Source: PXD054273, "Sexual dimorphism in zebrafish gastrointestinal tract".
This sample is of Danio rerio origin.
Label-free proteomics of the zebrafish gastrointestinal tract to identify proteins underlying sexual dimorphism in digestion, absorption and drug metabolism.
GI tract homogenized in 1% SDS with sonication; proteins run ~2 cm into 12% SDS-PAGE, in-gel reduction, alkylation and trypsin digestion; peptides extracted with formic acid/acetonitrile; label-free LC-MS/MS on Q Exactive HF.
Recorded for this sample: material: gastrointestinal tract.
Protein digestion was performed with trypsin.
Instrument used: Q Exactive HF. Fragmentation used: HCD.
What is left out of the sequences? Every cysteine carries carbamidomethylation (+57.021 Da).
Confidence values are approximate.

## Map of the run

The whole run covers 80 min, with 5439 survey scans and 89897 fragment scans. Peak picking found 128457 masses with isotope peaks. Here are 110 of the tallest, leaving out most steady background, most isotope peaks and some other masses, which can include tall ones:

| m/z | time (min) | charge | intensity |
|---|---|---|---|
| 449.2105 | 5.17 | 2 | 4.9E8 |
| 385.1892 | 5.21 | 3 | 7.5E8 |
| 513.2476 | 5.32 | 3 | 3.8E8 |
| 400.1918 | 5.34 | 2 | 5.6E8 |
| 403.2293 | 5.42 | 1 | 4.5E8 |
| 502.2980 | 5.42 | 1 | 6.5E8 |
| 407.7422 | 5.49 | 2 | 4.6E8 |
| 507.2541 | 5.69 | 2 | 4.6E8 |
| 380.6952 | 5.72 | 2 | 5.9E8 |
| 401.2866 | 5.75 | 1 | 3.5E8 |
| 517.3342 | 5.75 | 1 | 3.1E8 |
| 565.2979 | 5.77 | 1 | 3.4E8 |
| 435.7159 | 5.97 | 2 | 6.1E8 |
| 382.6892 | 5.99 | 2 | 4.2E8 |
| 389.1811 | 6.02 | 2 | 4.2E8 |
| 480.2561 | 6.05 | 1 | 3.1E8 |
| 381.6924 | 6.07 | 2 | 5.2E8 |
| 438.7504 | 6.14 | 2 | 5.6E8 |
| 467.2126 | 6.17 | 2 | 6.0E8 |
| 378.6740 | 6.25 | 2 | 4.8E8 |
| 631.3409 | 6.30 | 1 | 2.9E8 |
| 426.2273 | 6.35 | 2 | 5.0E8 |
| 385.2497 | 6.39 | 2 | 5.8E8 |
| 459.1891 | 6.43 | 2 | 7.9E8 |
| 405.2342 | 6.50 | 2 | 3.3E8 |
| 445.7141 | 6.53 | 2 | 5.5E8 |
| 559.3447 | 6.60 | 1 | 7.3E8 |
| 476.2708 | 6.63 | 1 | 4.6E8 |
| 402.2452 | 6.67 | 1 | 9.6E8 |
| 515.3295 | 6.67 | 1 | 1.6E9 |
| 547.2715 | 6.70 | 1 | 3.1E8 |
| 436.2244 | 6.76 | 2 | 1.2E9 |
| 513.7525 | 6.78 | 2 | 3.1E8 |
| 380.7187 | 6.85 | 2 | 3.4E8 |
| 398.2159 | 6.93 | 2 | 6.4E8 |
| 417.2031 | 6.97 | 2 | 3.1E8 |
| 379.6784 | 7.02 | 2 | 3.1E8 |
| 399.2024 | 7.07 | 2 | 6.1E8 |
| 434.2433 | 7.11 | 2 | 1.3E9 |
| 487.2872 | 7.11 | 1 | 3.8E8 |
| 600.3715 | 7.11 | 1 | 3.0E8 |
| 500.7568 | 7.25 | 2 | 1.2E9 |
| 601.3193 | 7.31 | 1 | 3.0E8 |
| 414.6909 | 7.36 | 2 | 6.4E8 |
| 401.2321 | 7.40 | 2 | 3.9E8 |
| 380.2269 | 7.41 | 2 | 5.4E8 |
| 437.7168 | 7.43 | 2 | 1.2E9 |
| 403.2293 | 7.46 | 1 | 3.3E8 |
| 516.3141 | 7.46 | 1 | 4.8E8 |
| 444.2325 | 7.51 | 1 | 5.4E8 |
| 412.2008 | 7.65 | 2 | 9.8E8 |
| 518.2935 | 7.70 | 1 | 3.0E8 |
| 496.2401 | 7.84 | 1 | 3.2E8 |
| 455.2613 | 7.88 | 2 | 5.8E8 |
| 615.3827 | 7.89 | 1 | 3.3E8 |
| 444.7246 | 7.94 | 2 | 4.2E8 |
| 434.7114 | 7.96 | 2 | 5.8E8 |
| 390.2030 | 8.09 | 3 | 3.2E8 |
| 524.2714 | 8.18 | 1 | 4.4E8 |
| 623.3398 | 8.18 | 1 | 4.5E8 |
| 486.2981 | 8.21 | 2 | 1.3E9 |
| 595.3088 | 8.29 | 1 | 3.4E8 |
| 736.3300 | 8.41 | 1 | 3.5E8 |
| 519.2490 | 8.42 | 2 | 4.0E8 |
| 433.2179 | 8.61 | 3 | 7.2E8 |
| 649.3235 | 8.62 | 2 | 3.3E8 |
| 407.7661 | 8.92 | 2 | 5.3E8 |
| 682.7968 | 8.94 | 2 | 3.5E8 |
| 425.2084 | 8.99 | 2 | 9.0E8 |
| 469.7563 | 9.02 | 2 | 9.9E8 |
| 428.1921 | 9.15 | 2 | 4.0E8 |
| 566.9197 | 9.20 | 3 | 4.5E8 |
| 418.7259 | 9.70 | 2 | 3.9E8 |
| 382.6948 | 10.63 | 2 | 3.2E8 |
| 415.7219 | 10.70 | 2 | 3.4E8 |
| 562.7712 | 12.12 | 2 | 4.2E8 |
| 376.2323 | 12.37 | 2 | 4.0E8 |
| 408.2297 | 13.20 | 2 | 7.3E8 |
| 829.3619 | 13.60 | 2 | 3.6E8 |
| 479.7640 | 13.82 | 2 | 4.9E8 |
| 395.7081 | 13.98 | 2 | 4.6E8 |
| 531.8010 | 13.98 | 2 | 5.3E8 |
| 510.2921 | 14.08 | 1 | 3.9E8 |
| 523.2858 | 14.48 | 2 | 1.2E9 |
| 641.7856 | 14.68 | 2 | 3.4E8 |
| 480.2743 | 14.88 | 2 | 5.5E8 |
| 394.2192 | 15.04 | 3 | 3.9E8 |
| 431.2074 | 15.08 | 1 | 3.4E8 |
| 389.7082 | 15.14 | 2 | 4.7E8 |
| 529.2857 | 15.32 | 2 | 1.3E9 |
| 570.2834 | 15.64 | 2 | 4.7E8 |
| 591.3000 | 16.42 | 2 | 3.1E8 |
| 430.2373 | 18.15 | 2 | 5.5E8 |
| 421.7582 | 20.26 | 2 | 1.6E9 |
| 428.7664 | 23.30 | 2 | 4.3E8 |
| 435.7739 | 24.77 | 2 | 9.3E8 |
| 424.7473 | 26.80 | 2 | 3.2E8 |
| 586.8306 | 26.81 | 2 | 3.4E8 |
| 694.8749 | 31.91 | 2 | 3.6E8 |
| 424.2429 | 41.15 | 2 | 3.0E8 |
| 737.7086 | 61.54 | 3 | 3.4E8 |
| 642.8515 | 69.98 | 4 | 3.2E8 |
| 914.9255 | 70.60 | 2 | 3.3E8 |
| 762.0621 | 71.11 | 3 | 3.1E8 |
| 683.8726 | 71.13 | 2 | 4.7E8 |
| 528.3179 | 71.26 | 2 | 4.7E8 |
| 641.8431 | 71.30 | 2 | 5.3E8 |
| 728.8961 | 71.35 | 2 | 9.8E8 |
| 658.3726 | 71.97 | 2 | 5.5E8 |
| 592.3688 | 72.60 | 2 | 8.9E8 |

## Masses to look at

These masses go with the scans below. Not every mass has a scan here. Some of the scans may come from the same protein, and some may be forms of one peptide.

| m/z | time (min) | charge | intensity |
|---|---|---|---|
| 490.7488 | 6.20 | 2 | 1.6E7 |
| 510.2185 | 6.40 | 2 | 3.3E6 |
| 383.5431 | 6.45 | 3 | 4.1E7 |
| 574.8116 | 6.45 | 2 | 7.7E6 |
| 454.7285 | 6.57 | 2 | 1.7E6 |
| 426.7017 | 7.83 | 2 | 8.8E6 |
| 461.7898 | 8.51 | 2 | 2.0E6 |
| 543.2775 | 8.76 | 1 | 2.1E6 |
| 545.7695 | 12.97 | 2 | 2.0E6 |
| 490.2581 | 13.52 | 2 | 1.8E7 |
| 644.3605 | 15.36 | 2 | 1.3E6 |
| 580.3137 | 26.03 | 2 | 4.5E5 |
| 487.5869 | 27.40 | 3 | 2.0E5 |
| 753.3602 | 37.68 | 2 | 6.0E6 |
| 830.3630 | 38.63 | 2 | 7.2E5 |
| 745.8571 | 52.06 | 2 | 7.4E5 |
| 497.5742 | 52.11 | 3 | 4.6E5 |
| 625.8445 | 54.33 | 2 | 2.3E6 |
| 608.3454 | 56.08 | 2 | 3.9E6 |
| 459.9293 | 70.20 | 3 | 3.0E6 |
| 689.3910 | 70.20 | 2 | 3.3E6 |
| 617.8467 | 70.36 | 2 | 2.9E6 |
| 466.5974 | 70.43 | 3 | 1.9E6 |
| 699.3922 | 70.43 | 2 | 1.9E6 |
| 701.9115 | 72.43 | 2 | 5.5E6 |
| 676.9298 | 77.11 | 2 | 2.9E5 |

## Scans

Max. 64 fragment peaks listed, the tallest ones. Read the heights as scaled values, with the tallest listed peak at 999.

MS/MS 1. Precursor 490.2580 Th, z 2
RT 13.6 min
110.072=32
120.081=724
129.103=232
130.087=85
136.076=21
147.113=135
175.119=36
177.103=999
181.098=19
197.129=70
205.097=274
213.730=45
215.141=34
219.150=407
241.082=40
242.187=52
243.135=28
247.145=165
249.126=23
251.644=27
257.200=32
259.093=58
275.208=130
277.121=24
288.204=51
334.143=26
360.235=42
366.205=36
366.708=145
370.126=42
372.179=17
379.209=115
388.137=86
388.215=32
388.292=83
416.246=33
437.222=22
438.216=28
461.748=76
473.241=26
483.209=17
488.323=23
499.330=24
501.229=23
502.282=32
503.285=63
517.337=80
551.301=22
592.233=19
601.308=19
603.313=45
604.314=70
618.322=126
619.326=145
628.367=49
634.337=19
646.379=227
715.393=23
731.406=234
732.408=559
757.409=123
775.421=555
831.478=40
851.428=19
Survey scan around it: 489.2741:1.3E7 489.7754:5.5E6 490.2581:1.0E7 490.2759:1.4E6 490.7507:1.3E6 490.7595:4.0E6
Top hit: GFEEEIKK
Confidence: 99%
Source protein: eIF5-mimic protein 2-A (bzw1a, Q6PD83) (or a close relative)
What each peak is: 120.081 Imm-F, 129.103 y1-H2O+, 130.087 y1-NH3+, 147.113 y1+, 177.103 a2+, 205.097 b2+, 215.141 internal-EI-CO, 241.082 internal-EE-H2O, 242.187 internal-IK, 243.135 internal-EI, 249.126 internal-FE-CO, 257.200 y2-H2O+, 259.093 internal-EE, 275.208 y2+, 277.121 internal-FE, 334.143 b3+, 370.126 internal-EEE-H2O, 372.179 internal-EEI, 379.209 y6-H2O++, 388.137 internal-EEE, 388.215 y6++, 388.292 y3+, 461.748 y7++, 499.330 y4-H2O+, 517.337 y4+, 592.233 b5+, 628.367 y5-H2O+, 646.379 y5+, 757.409 y6-H2O+, 775.421 y6+

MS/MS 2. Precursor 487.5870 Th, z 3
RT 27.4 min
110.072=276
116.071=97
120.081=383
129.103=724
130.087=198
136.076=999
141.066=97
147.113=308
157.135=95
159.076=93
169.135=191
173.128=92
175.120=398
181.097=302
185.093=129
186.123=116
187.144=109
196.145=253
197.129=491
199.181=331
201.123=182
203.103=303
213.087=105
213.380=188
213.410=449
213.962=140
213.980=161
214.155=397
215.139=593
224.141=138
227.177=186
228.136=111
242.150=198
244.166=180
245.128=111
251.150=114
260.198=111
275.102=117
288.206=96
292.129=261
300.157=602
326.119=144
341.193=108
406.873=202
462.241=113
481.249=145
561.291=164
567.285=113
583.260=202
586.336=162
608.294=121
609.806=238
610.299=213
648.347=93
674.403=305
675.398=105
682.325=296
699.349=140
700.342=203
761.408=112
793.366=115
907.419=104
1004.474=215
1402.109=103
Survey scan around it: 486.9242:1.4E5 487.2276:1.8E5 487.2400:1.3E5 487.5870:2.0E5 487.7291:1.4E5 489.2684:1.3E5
Top hit: unassigned

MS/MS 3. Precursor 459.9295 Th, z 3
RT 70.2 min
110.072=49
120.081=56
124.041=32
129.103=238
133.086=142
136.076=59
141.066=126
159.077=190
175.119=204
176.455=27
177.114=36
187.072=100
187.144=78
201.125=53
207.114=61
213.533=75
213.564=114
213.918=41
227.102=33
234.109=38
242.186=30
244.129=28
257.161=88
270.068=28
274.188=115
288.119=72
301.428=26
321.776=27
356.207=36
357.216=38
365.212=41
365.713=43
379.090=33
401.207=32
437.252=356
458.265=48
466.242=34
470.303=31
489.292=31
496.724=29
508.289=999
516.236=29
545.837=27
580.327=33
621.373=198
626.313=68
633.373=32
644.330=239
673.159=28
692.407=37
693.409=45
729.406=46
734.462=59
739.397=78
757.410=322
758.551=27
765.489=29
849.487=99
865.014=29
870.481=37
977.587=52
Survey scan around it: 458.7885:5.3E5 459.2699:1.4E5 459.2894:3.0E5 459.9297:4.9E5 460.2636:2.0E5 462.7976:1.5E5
Top hit: GETLKDIIAYVR
Confidence: 99%
Source protein: eIF5-mimic protein 2-A (bzw1a, Q6PD83)
What each peak is: 136.076 Imm-Y, 159.077 a2+, 175.119 y1+, 187.072 b2+, 242.186 internal-LK, 244.129 internal-KD, 257.161 y2-NH3+, 274.188 y2+, 288.119 b3+, 357.216 internal-LKD, 401.207 b4+, 437.252 y3+, 458.265 internal-TLKD, 489.292 y8++, 508.289 y4+, 545.837 y9++, 621.373 y5+, 626.313 b6-H2O+, 644.330 b6+, 734.462 y6+, 739.397 b7-H2O+, 757.410 b7+, 849.487 y7+, 977.587 y8+

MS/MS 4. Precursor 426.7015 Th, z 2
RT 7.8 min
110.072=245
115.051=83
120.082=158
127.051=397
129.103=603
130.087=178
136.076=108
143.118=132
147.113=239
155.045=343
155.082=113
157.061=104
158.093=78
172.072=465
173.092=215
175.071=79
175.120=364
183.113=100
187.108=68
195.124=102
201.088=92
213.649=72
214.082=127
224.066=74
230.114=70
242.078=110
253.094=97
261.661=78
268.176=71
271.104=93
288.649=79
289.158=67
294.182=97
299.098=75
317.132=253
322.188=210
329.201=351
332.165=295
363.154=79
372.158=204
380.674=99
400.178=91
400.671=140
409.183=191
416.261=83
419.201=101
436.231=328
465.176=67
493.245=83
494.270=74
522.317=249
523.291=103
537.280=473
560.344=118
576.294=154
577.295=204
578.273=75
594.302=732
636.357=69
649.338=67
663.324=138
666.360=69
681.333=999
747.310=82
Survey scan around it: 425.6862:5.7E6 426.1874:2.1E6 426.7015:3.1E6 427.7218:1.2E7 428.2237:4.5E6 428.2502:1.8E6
Top hit: GNSGTNFR
Confidence: 99%
Source protein: Methylthioribulose-1-phosphate dehydratase (apip, Q66I75)
What each peak is: 120.082 Imm-F, 155.045 b2-NH3+, 158.093 y1-NH3+, 172.072 b2+, 175.120 y1+, 242.078 b3-NH3+, 288.649 y5-H2O++, 299.098 b4-NH3+, 322.188 y2+, 332.165 y6-H2O++, 419.201 y3-NH3+, 436.231 y3+, 537.280 y4+, 576.294 y5-H2O+, 594.302 y5+, 663.324 y6-H2O+, 681.333 y6+

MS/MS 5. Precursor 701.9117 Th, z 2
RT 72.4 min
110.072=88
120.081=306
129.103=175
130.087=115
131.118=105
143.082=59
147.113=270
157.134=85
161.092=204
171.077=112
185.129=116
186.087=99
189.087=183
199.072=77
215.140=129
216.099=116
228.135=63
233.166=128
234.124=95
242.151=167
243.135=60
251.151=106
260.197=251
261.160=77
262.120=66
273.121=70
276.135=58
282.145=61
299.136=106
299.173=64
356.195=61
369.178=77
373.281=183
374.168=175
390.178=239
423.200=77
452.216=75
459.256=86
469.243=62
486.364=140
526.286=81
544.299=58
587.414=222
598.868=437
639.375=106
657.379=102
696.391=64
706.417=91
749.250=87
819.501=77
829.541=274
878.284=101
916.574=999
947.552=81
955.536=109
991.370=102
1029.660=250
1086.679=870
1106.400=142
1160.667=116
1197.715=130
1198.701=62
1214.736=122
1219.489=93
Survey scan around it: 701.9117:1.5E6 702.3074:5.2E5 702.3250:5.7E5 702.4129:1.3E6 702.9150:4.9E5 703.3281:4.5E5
Top hit: TSQGLSELTLLLK
Confidence: 99%
Source protein: eIF5-mimic protein 2-A (bzw1a, Q6PD83)
What each peak is: 129.103 y1-H2O+, 130.087 y1-NH3+, 147.113 y1+, 161.092 a2+, 171.077 b2-H2O+, 186.087 internal-QG, 189.087 b2+, 215.140 internal-LT, 216.099 internal-SQ, 243.135 internal-EL, 260.197 y2+, 273.121 internal-SQG, 299.136 b3-H2O+, 299.173 internal-QGL, 373.281 y3+, 374.168 b4+, 469.243 b5-H2O+, 486.364 y4+, 587.414 y5+, 598.868 y11-H2O++, 829.541 y7+, 916.574 y8+, 1029.660 y9+, 1086.679 y10+, 1197.715 y11-NH3+, 1214.736 y11+

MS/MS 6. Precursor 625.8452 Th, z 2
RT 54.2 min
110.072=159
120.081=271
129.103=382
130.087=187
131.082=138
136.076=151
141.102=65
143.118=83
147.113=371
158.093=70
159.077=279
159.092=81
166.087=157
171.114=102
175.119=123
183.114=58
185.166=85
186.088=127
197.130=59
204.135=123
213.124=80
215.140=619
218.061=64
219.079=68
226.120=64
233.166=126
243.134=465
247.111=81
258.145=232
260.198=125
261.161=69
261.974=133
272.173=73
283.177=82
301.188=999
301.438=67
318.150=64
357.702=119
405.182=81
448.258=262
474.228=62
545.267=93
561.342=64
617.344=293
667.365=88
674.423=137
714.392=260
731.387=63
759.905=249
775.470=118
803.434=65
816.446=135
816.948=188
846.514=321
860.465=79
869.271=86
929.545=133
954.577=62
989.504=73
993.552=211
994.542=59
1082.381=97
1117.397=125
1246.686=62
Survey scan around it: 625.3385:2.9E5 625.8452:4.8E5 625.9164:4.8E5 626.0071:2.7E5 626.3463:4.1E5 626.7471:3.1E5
Top hit: SAVM(+15.99)ATLLFPGK
Confidence: 99%
Source protein: Methylthioribulose-1-phosphate dehydratase (apip, Q66I75)
What each peak is: 120.081 Imm-F, 129.103 y1-H2O+, 130.087 y1-NH3+, 131.082 a2+, 147.113 y1+, 159.077 b2+, 204.135 y2+, 258.145 b3+, 283.177 y3-H2O+, 301.188 y3+, 318.150 internal-AVM(+15.99), 405.182 b4+, 448.258 y4+, 561.342 y5+, 674.423 y6+, 775.470 y7+, 803.434 b8+, 846.514 y8+, 929.545 y9-CH4SO+, 993.552 y9+

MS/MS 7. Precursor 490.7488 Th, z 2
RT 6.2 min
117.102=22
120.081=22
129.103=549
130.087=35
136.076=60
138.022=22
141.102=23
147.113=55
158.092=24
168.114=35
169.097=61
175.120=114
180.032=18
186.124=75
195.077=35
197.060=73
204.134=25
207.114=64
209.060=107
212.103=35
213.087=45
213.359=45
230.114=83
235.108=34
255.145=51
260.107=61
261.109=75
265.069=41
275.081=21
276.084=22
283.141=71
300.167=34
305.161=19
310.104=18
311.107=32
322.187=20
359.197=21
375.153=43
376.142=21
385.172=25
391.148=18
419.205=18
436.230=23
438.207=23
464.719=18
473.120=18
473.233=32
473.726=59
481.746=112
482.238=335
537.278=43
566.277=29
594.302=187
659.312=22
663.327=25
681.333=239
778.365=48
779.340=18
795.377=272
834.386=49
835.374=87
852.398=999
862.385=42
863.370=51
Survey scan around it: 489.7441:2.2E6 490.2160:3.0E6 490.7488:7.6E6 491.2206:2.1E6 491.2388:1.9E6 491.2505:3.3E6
Against scan 4, the neutral mass is about 128.09 Da heavier. The peaks in common include scan 4's y1+, y2+, y3+, y4+, y5+ and y6+. Shifted by that mass: scan 4's b2+ to 300.167 (b3+ here).
Top hit: KGNSGTNFR
Confidence: 99%
Source protein: Methylthioribulose-1-phosphate dehydratase (apip, Q66I75)
What each peak is: 120.081 Imm-F, 158.092 y1-NH3+, 168.114 b2-H2O+, 169.097 b2-NH3+, 175.120 y1+, 186.124 b2+, 283.141 b3-NH3+, 300.167 b3+, 305.161 y2-NH3+, 322.187 y2+, 419.205 y3-NH3+, 436.230 y3+, 481.746 precursor-H2O++, 482.238 precursor-NH3++, 537.278 y4+, 594.302 y5+, 659.312 b7+, 663.327 y6-H2O+, 681.333 y6+, 795.377 y7+, 834.386 y8-H2O+, 835.374 y8-NH3+, 852.398 y8+

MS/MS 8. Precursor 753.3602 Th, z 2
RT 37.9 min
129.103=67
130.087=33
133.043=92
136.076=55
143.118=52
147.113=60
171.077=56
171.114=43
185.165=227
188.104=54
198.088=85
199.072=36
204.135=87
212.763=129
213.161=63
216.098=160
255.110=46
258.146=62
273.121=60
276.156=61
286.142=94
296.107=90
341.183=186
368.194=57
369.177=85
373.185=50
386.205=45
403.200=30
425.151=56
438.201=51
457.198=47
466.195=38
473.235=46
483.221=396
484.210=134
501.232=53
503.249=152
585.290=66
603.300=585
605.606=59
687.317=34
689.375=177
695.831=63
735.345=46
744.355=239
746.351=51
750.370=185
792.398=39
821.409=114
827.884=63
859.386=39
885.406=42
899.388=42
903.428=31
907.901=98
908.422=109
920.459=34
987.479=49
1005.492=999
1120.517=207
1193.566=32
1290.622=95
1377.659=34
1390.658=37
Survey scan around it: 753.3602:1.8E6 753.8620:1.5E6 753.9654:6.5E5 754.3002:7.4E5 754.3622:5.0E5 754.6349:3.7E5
Top hit: QSGLDPSAFPTEEK
Confidence: 99%
Source protein: Methylthioribulose-1-phosphate dehydratase (apip, Q66I75)
What each peak is: 129.103 y1-H2O+, 130.087 y1-NH3+, 143.118 internal-GL-CO, 147.113 y1+, 171.114 internal-GL, 188.104 a2+, 198.088 b2-H2O+, 199.072 b2-NH3+, 216.098 b2+, 255.110 b3-H2O+, 258.146 y2-H2O+, 273.121 b3+, 276.156 y2+, 286.142 internal-GLD, 368.194 b4-H2O+, 369.177 b4-NH3+, 386.205 b4+, 403.200 internal-PSAF, 457.198 internal-PTEE, 473.235 a5+, 483.221 b5-H2O+, 484.210 b5-NH3+, 501.232 b5+, 503.249 y9++, 585.290 y5-H2O+, 603.300 y5+, 744.355 precursor-H2O++, 750.370 y6+, 821.409 y7+, 885.406 b9-H2O+, 903.428 b9+, 987.479 y9-H2O+, 1005.492 y9+, 1120.517 y10+, 1290.622 y12+, 1377.659 y13+

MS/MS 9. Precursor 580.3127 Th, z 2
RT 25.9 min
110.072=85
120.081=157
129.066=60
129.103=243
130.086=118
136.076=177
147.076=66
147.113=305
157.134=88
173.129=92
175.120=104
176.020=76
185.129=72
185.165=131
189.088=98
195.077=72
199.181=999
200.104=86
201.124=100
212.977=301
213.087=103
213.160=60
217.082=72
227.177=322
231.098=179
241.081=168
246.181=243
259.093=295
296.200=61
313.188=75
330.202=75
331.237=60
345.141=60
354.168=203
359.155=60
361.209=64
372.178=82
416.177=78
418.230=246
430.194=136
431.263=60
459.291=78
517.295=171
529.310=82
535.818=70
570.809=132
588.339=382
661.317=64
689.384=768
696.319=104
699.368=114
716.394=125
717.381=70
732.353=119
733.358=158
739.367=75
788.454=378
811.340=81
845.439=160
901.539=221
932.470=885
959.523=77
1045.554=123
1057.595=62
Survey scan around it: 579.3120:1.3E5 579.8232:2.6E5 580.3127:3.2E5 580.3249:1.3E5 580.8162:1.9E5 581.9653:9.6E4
Top hit: EELVTEQAIK
Confidence: 85%
Not ruled out: EELVTEQALK (15%)
The I/L forms fit the peaks equally well.
Source protein: eIF5-mimic protein 2-A (bzw1a, Q6PD83) (or a close relative)
What each peak is, assuming the first: 129.103 y1-H2O+, 130.086 y1-NH3+, 147.113 y1+, 231.098 a2+, 241.081 b2-H2O+, 259.093 b2+, 313.188 internal-QAI, 331.237 y3+, 354.168 b3-H2O+, 359.155 internal-TEQ, 372.178 b3+, 430.194 internal-TEQA, 459.291 y4+, 588.339 y5+, 689.384 y6+, 788.454 y7+, 901.539 y8+

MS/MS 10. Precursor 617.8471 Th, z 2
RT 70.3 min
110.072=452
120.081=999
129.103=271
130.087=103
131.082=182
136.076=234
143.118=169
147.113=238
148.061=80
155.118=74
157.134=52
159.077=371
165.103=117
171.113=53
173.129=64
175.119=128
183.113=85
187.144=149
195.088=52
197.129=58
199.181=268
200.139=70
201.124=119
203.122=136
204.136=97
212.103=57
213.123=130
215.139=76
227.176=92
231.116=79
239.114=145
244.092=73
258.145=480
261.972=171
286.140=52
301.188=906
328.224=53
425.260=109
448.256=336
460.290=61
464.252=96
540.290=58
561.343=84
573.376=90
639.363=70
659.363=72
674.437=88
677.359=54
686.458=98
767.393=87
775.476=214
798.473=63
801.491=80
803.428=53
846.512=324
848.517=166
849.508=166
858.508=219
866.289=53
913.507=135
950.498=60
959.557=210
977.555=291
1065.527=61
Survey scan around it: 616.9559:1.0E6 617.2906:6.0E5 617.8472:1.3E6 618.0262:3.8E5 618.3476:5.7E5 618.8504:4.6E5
Against scan 6, this peptide measures about 16.00 Da lighter. Recurring here: scan 6's b3+, y1+, y2+, y3+, y4+, y5+, y7+ and y8+. Moved by the same mass: that scan's y9+ to 977.555.
Top hit: SAVMATLLFPGK
Confidence: 99%
Source protein: Methylthioribulose-1-phosphate dehydratase (apip, Q66I75)
What each peak is: 120.081 Imm-F, 129.103 y1-H2O+, 130.087 y1-NH3+, 131.082 a2+, 143.118 internal-AV-CO, 147.113 y1+, 159.077 b2+, 171.113 internal-AV, 187.144 internal-TL-CO, 197.129 internal-TL-H2O, 199.181 internal-LL-CO, 203.122 internal-VM-CO, 204.136 y2+, 215.139 internal-TL, 227.176 internal-LL, 231.116 internal-VM, 258.145 b3+, 301.188 y3+, 328.224 internal-TLL, 448.256 y4+, 561.343 y5+, 775.476 y7+, 846.512 y8+, 977.555 y9+

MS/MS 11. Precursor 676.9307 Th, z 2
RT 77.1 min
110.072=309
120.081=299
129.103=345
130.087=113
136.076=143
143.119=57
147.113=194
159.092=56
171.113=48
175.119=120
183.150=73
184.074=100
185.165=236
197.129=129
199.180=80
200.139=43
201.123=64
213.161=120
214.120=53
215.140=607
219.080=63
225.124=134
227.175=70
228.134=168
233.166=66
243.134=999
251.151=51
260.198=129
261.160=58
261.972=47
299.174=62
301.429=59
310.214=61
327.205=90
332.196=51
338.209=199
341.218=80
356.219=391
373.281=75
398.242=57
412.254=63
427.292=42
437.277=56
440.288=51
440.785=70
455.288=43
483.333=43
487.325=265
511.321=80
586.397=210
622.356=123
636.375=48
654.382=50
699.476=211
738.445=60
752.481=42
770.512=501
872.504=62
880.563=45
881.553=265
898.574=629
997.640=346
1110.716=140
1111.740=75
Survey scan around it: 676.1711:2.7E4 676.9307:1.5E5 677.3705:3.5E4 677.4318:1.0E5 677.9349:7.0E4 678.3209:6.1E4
Top hit: ELLVQALVNILK
Confidence: 99%
Source protein: Protein DOP1B (dop1b, A0A8M6Z8M9)
What each peak is: 129.103 y1-H2O+, 130.087 y1-NH3+, 147.113 y1+, 185.165 internal-LV-CO, 199.180 internal-LL-CO, 200.139 internal-VQ-CO, 213.161 internal-LV, 214.120 internal-VN, 215.140 a2+, 225.124 b2-H2O+, 227.175 internal-LL, 228.134 internal-VQ, 243.134 b2+, 260.198 y2+, 299.174 internal-VQA, 327.205 internal-LVN, 338.209 b3-H2O+, 341.218 internal-LVQ, 356.219 b3+, 373.281 y3+, 398.242 internal-ALVN, 412.254 internal-LVQA, 427.292 a4+, 437.277 b4-H2O+, 440.288 internal-LVNI, 455.288 b4+, 487.325 y4+, 586.397 y5+, 636.375 b6-H2O+, 654.382 b6+, 699.476 y6+, 770.512 y7+, 881.553 y8-NH3+, 898.574 y8+, 997.640 y9+, 1110.716 y10+

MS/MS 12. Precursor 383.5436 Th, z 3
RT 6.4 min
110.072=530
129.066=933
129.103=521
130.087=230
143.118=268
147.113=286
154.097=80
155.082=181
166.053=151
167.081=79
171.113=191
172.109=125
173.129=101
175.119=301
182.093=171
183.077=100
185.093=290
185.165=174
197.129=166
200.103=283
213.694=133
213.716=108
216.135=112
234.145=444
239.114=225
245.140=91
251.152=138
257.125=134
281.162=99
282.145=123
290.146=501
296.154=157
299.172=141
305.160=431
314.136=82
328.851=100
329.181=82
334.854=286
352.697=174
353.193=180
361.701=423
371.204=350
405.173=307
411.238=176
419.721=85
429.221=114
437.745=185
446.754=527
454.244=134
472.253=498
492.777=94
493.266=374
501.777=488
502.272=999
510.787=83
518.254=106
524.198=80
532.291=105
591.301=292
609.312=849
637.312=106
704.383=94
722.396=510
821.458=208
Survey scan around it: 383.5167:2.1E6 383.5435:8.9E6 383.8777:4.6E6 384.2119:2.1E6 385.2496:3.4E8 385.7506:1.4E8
Top hit: GAQAVIHTHSK
Confidence: 99%
Source protein: Methylthioribulose-1-phosphate dehydratase (apip, Q66I75)
What each peak is: 110.072 Imm-H, 129.066 b2+, 129.103 y1-H2O+, 130.087 y1-NH3+, 143.118 internal-AV-CO, 147.113 y1+, 171.113 internal-AV, 172.109 internal-AQ-CO, 200.103 internal-AQ, 216.135 y2-H2O+, 234.145 y2+, 239.114 b3-H2O+, 251.152 internal-IH, 257.125 b3+, 296.154 y5-H2O++, 299.172 internal-QAV, 305.160 y5++, 352.697 y6-H2O++, 353.193 y3-H2O+, 361.701 y6++, 371.204 y3+, 411.238 y7++, 437.745 y8-H2O++, 446.754 y8++, 454.244 y4-H2O+, 472.253 y4+, 501.777 y9-H2O++, 502.272 y9-NH3++, 510.787 y9++, 591.301 y5-H2O+, 609.312 y5+, 704.383 y6-H2O+, 722.396 y6+, 821.458 y7+

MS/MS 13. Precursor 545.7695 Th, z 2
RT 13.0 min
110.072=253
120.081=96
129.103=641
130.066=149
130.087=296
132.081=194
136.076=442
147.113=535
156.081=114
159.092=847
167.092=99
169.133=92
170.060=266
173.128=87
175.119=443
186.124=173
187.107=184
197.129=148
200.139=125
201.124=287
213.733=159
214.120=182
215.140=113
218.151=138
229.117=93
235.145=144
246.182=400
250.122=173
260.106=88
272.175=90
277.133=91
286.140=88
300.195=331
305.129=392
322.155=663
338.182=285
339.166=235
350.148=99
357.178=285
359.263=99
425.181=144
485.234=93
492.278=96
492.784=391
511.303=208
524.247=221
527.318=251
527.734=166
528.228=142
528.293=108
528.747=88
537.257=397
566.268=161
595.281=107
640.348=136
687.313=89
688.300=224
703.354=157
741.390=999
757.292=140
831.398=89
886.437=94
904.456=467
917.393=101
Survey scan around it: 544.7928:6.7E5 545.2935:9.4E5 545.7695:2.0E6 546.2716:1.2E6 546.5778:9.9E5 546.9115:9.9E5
Top hit: WYTEGHVAK
Confidence: 99%
Source protein: eIF5-mimic protein 2-A (bzw1a, Q6PD83)
What each peak is: 110.072 Imm-H, 129.103 y1-H2O+, 130.087 y1-NH3+, 136.076 Imm-Y, 147.113 y1+, 159.092 Imm-W, 200.139 y2-H2O+, 201.124 y2-NH3+, 218.151 y2+, 300.195 y3-NH3+, 322.155 a2+, 350.148 b2+, 425.181 internal-TEGH, 511.303 y5+, 537.257 precursor-NH3++, 640.348 y6+, 741.390 y7+, 886.437 y8-H2O+, 904.456 y8+

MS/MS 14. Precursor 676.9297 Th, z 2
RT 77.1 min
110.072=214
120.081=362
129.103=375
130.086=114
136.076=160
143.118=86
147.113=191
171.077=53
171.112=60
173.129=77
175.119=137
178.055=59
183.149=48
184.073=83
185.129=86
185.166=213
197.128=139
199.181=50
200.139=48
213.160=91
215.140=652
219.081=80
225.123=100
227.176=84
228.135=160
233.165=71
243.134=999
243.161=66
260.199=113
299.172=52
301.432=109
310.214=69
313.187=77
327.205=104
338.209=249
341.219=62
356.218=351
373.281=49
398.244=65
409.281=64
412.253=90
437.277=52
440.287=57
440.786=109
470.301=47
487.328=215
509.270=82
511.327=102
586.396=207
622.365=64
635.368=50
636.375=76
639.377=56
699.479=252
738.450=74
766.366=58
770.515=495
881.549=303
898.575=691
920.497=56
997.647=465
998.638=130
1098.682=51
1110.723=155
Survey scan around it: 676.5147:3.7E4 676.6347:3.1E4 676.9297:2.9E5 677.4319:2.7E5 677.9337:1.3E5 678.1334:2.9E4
The same precursor as scan 11 and at about the same time. Recurring here: scan 11's y3+, y4+, y5+, y6+, y7+, y8+, y9+ and y10+.
Top hit: ELLVQALVNILK
Confidence: 99%
Source protein: Protein DOP1B (dop1b, A0A8M6Z8M9)
What each peak is: 129.103 y1-H2O+, 130.086 y1-NH3+, 147.113 y1+, 185.129 internal-AL, 185.166 internal-LV-CO, 199.181 internal-LL-CO, 200.139 internal-VQ-CO, 213.160 internal-LV, 215.140 a2+, 225.123 b2-H2O+, 227.176 internal-LL, 228.135 internal-VQ, 243.134 b2+, 260.199 y2+, 299.172 internal-VQA, 313.187 internal-QAL, 327.205 internal-LVN, 338.209 b3-H2O+, 341.219 internal-LVQ, 356.218 b3+, 373.281 y3+, 398.244 internal-ALVN, 437.277 b4-H2O+, 440.287 internal-LVNI, 470.301 y4-NH3+, 487.328 y4+, 586.396 y5+, 636.375 b6-H2O+, 699.479 y6+, 770.515 y7+, 881.549 y8-NH3+, 898.575 y8+, 997.647 y9+, 1110.723 y10+

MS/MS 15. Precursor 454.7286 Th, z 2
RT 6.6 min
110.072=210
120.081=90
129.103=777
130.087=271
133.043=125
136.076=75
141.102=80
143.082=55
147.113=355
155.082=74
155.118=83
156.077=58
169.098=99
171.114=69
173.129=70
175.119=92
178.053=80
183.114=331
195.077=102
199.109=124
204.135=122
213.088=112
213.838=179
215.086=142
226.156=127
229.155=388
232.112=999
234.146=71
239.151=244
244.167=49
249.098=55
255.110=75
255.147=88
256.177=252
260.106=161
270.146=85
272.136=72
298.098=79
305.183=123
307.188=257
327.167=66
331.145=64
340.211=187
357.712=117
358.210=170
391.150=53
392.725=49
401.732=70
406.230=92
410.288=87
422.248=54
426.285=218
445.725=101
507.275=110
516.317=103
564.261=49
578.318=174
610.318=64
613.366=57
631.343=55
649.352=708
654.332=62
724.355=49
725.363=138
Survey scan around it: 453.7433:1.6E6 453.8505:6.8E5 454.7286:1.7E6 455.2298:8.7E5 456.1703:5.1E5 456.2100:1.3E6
Top hit: CVAATTTGK
Confidence: 99%
Source protein: NADH dehydrogenase [ubiquinone] 1 alpha subcomplex assembly factor 8 (ndufaf8, U3JA56)
What each peak is: 129.103 y1-H2O+, 130.087 y1-NH3+, 133.043 a1+, 147.113 y1+, 204.135 y2+, 232.112 a2+, 260.106 b2+, 305.183 y3+, 331.145 b3+, 406.230 y4+, 445.725 precursor-H2O++, 507.275 y5+, 578.318 y6+, 631.343 y7-H2O+, 649.352 y7+

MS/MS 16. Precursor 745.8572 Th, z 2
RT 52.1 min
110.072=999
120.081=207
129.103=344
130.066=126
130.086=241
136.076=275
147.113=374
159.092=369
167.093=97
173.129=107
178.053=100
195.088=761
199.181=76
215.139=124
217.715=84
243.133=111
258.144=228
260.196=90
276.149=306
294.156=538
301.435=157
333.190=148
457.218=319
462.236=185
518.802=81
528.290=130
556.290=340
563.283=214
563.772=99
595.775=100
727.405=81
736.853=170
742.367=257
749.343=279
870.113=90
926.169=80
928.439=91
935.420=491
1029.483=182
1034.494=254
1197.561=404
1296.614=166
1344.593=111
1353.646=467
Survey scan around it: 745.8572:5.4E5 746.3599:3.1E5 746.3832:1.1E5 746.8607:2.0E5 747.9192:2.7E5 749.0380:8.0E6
Top hit: HGVYVWGETWEK
Confidence: 99%
Source protein: Methylthioribulose-1-phosphate dehydratase (apip, Q66I75)
What each peak is: 110.072 Imm-H, 129.103 y1-H2O+, 130.086 y1-NH3+, 136.076 Imm-Y, 147.113 y1+, 159.092 Imm-W, 167.093 a2+, 195.088 b2+, 258.144 y2-H2O+, 276.149 b3-H2O+, 294.156 b3+, 457.218 b4+, 462.236 y3+, 528.290 a5+, 556.290 b5+, 563.283 y4+, 736.853 precursor-H2O++, 742.367 b6+, 749.343 y6+, 928.439 b8+, 935.420 y7+, 1029.483 b9+, 1034.494 y8+, 1197.561 y9+, 1296.614 y10+, 1344.593 b11+, 1353.646 y11+

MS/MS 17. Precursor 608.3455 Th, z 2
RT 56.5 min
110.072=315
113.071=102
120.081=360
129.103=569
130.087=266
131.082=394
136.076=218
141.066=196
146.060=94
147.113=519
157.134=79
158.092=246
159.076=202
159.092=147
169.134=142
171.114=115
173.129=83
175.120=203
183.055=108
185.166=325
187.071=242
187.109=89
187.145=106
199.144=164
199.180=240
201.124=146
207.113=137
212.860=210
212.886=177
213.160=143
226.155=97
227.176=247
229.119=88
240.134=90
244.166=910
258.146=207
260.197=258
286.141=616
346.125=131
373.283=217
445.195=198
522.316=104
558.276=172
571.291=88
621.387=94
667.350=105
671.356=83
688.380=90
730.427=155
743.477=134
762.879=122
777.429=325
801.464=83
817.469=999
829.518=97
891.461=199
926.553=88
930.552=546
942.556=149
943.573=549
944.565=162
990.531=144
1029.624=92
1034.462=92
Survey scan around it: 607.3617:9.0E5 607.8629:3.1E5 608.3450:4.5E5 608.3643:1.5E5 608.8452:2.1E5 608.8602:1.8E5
Top hit: ADVLSEEVILK
Confidence: 99%
Source protein: eIF5-mimic protein 2-A (bzw1a, Q6PD83)
What each peak is: 129.103 y1-H2O+, 130.087 y1-NH3+, 147.113 y1+, 159.076 a2+, 187.071 b2+, 258.146 a3+, 260.197 y2+, 286.141 b3+, 346.125 internal-SEE, 373.283 y3+, 445.195 internal-SEEV, 817.469 y7+, 930.552 y8+, 1029.624 y9+

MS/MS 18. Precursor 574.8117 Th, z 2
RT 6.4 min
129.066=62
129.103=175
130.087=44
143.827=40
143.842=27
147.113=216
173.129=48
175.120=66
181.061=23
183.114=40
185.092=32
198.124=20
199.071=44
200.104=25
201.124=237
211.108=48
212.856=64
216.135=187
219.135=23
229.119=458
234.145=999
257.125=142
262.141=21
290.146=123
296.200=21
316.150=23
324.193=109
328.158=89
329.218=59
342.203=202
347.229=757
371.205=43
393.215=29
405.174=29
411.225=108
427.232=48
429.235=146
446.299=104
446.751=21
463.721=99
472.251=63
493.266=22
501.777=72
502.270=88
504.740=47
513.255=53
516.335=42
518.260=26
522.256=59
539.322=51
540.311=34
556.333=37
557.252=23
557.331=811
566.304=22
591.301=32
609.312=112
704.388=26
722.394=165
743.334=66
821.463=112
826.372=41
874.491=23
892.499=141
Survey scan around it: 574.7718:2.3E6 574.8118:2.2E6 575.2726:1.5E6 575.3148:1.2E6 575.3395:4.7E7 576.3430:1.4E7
Same neutral mass as scan 12, in a different charge state and at about the same time. The peaks in common include scan 12's y1+, y2+, y3+, y4+, y5+, y6+, y7+ and y8++.
Top hit: GAQAVIHTHSK
Confidence: 99%
Source protein: Methylthioribulose-1-phosphate dehydratase (apip, Q66I75)
What each peak is: 129.066 b2+, 129.103 y1-H2O+, 130.087 y1-NH3+, 147.113 y1+, 216.135 y2-H2O+, 234.145 y2+, 257.125 b3+, 328.158 b4+, 371.205 y3+, 427.232 b5+, 446.751 y8++, 472.251 y4+, 501.777 y9-H2O++, 502.270 y9-NH3++, 540.311 b6+, 566.304 precursor-NH3++, 591.301 y5-H2O+, 609.312 y5+, 704.388 y6-H2O+, 722.394 y6+, 821.463 y7+, 874.491 y8-H2O+, 892.499 y8+

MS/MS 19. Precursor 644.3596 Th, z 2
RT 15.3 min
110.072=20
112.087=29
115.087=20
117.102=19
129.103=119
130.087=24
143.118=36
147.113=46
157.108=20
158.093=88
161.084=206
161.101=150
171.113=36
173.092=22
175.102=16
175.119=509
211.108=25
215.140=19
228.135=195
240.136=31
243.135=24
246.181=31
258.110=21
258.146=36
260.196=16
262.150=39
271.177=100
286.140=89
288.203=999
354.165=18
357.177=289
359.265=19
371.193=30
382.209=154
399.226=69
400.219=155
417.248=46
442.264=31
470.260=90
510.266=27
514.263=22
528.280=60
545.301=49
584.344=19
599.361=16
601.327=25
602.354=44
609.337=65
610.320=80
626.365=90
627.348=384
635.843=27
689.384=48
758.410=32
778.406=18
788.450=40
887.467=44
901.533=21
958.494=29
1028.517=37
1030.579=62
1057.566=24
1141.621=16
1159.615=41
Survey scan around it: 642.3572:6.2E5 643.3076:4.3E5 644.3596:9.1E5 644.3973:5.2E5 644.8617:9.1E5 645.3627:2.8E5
Compared with scan 9, this peptide measures about 128.09 Da heavier. Shared peaks include scan 9's y1+, y6+, y7+ and y8+.
Top hit: KEELVTEQAIK
Confidence: 75%
Not ruled out: KEELVTEQALK (15%)
The I/L forms fit the peaks equally well.
Source protein: eIF5-mimic protein 2-A (bzw1a, Q6PD83) (or a close relative)
What each peak is, assuming the first: 129.103 y1-H2O+, 130.087 y1-NH3+, 147.113 y1+, 240.136 b2-H2O+, 258.146 b2+, 260.196 y2+, 442.264 y4-NH3+, 635.843 precursor-NH3++, 689.384 y6+, 788.450 y7+, 901.533 y8+, 1028.517 b9+, 1030.579 y9+, 1141.621 b10+, 1159.615 y10+

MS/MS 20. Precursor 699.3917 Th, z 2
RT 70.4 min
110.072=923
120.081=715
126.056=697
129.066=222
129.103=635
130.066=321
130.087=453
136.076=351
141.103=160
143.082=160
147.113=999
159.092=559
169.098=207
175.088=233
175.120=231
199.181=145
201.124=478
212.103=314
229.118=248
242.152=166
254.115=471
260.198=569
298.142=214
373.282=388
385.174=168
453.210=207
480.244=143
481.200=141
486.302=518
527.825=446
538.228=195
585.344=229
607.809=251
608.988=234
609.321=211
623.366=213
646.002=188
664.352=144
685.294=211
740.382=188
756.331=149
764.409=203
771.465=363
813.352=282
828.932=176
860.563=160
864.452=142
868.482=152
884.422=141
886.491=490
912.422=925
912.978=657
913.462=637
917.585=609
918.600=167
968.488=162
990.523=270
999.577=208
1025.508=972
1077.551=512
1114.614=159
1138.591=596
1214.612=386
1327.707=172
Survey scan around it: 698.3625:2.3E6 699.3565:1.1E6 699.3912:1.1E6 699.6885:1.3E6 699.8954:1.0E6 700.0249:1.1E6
Top hit: DLDHGFAGVILIK
Confidence: 99%
Source protein: F-actin-capping protein subunit beta (capzb, A0A8M3AUB3)
What each peak is: 110.072 Imm-H, 120.081 Imm-F, 129.066 internal-AG, 129.103 y1-H2O+, 130.087 y1-NH3+, 147.113 y1+, 201.124 a2+, 229.118 b2+, 260.198 y2+, 373.282 y3+, 527.825 y10++, 538.228 b5+, 585.344 y11++, 685.294 b6+, 756.331 b7+, 813.352 b8+, 860.563 y8+, 884.422 a9+, 912.422 b9+, 917.585 y9+, 1025.508 b10+, 1138.591 b11+

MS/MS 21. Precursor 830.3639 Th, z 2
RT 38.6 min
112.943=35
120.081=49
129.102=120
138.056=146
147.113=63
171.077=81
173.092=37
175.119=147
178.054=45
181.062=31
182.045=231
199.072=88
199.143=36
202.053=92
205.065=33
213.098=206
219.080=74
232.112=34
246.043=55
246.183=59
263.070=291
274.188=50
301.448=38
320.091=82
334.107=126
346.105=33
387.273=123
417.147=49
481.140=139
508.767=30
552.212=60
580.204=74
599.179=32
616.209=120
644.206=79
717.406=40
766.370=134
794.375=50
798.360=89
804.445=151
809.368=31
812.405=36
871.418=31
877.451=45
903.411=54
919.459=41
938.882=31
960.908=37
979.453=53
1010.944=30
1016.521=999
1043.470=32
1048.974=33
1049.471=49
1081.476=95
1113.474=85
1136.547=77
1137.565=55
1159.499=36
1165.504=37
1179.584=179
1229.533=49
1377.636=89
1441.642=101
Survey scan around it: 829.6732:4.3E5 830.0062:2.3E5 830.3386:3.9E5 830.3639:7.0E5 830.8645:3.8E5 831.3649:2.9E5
Top hit: AM(+15.99)DM(+15.99)YPDSCAVLVR
Confidence: 99%
Source protein: Methylthioribulose-1-phosphate dehydratase (apip, Q66I75)
What each peak is: 175.119 y1+, 219.080 b2+, 274.188 y2+, 334.107 b3+, 387.273 y3+, 417.147 b4-CH4SO+, 481.140 b4+, 508.767 y9++, 580.204 b5-CH4SO+, 616.209 a5+, 644.206 b5+, 717.406 y6+, 798.360 precursor-CH4SO++, 804.445 y7+, 919.459 y8+, 1016.521 y9+, 1179.584 y10+, 1441.642 y12+

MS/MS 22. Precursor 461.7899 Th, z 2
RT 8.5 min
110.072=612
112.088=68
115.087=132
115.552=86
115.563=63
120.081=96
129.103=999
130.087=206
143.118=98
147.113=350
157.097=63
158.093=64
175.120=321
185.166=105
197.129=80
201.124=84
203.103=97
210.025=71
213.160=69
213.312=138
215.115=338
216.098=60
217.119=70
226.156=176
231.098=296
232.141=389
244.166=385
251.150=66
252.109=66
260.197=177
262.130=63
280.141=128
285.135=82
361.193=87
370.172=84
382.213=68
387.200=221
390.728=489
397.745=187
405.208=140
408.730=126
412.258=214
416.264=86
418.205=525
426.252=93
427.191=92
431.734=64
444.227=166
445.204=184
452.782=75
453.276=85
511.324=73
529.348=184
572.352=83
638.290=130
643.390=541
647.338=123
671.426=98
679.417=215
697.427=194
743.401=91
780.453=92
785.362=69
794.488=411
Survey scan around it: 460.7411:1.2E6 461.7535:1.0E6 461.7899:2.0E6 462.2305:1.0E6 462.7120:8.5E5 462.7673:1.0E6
Top hit: KPTALPAPK
Confidence: 99%
Source protein: MOB kinase activator 3A (mob3a, Q7ZW91)
What each peak is: 129.103 y1-H2O+, 130.087 y1-NH3+, 147.113 y1+, 226.156 b2+, 244.166 y2+, 397.745 y8++, 412.258 y4+, 452.782 precursor-H2O++, 453.276 precursor-NH3++, 511.324 b5+, 679.417 b7+, 697.427 y7+, 794.488 y8+

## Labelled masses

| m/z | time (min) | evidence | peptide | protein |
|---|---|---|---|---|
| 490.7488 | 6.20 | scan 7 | KGNSGTNFR | apip |
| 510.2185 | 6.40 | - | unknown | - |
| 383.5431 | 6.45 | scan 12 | GAQAVIHTHSK | apip |
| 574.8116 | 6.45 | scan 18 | GAQAVIHTHSK | apip |
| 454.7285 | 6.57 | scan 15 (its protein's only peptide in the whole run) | CVAATTTGK | ndufaf8 (rests on one peptide) |
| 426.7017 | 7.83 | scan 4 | GNSGTNFR | apip |
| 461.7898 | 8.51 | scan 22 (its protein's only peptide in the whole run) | KPTALPAPK | mob3a (rests on one peptide) |
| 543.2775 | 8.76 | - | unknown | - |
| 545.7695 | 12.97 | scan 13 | WYTEGHVAK | bzw1a |
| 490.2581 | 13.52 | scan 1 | GFEEEIKK | bzw1a (or a close relative) |
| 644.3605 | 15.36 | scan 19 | KEELVTEQAIK (I or L uncertain) | bzw1a (or a close relative) |
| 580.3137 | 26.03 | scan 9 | EELVTEQAIK | bzw1a (or a close relative) |
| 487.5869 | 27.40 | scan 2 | unknown | - |
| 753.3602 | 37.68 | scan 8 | QSGLDPSAFPTEEK | apip |
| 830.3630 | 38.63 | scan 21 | AM(+15.99)DM(+15.99)YPDSCAVLVR | apip |
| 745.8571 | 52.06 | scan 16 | HGVYVWGETWEK | apip |
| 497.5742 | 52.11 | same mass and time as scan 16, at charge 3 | HGVYVWGETWEK | apip |
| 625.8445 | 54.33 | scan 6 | SAVM(+15.99)ATLLFPGK | apip |
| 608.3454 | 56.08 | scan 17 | ADVLSEEVILK | bzw1a |
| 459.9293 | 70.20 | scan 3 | GETLKDIIAYVR | bzw1a |
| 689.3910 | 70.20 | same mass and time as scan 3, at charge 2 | GETLKDIIAYVR | bzw1a |
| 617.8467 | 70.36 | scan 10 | SAVMATLLFPGK | apip |
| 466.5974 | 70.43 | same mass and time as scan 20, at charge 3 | DLDHGFAGVILIK | capzb |
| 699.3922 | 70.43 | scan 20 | DLDHGFAGVILIK | capzb |
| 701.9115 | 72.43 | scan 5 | TSQGLSELTLLLK | bzw1a |
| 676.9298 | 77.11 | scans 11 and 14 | ELLVQALVNILK | dop1b |

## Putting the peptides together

- Scans 1, 3, 5, 9, 13, 17 and 19: 7 peptides of eIF5-mimic protein 2-A (bzw1a, Q6PD83). These scans cover residues 127-134, 268-279, 309-319, 332-344 and 369-388 of its 419 residues. 3 of the peptides could also come from a close relative.
- Scans 4, 6, 7, 8, 10, 12, 16, 18 and 21: 7 peptides of Methylthioribulose-1-phosphate dehydratase (apip, Q66I75). These scans cover residues 108-130, 145-153, 179-192, 194-205 and 225-238 of its 241 residues.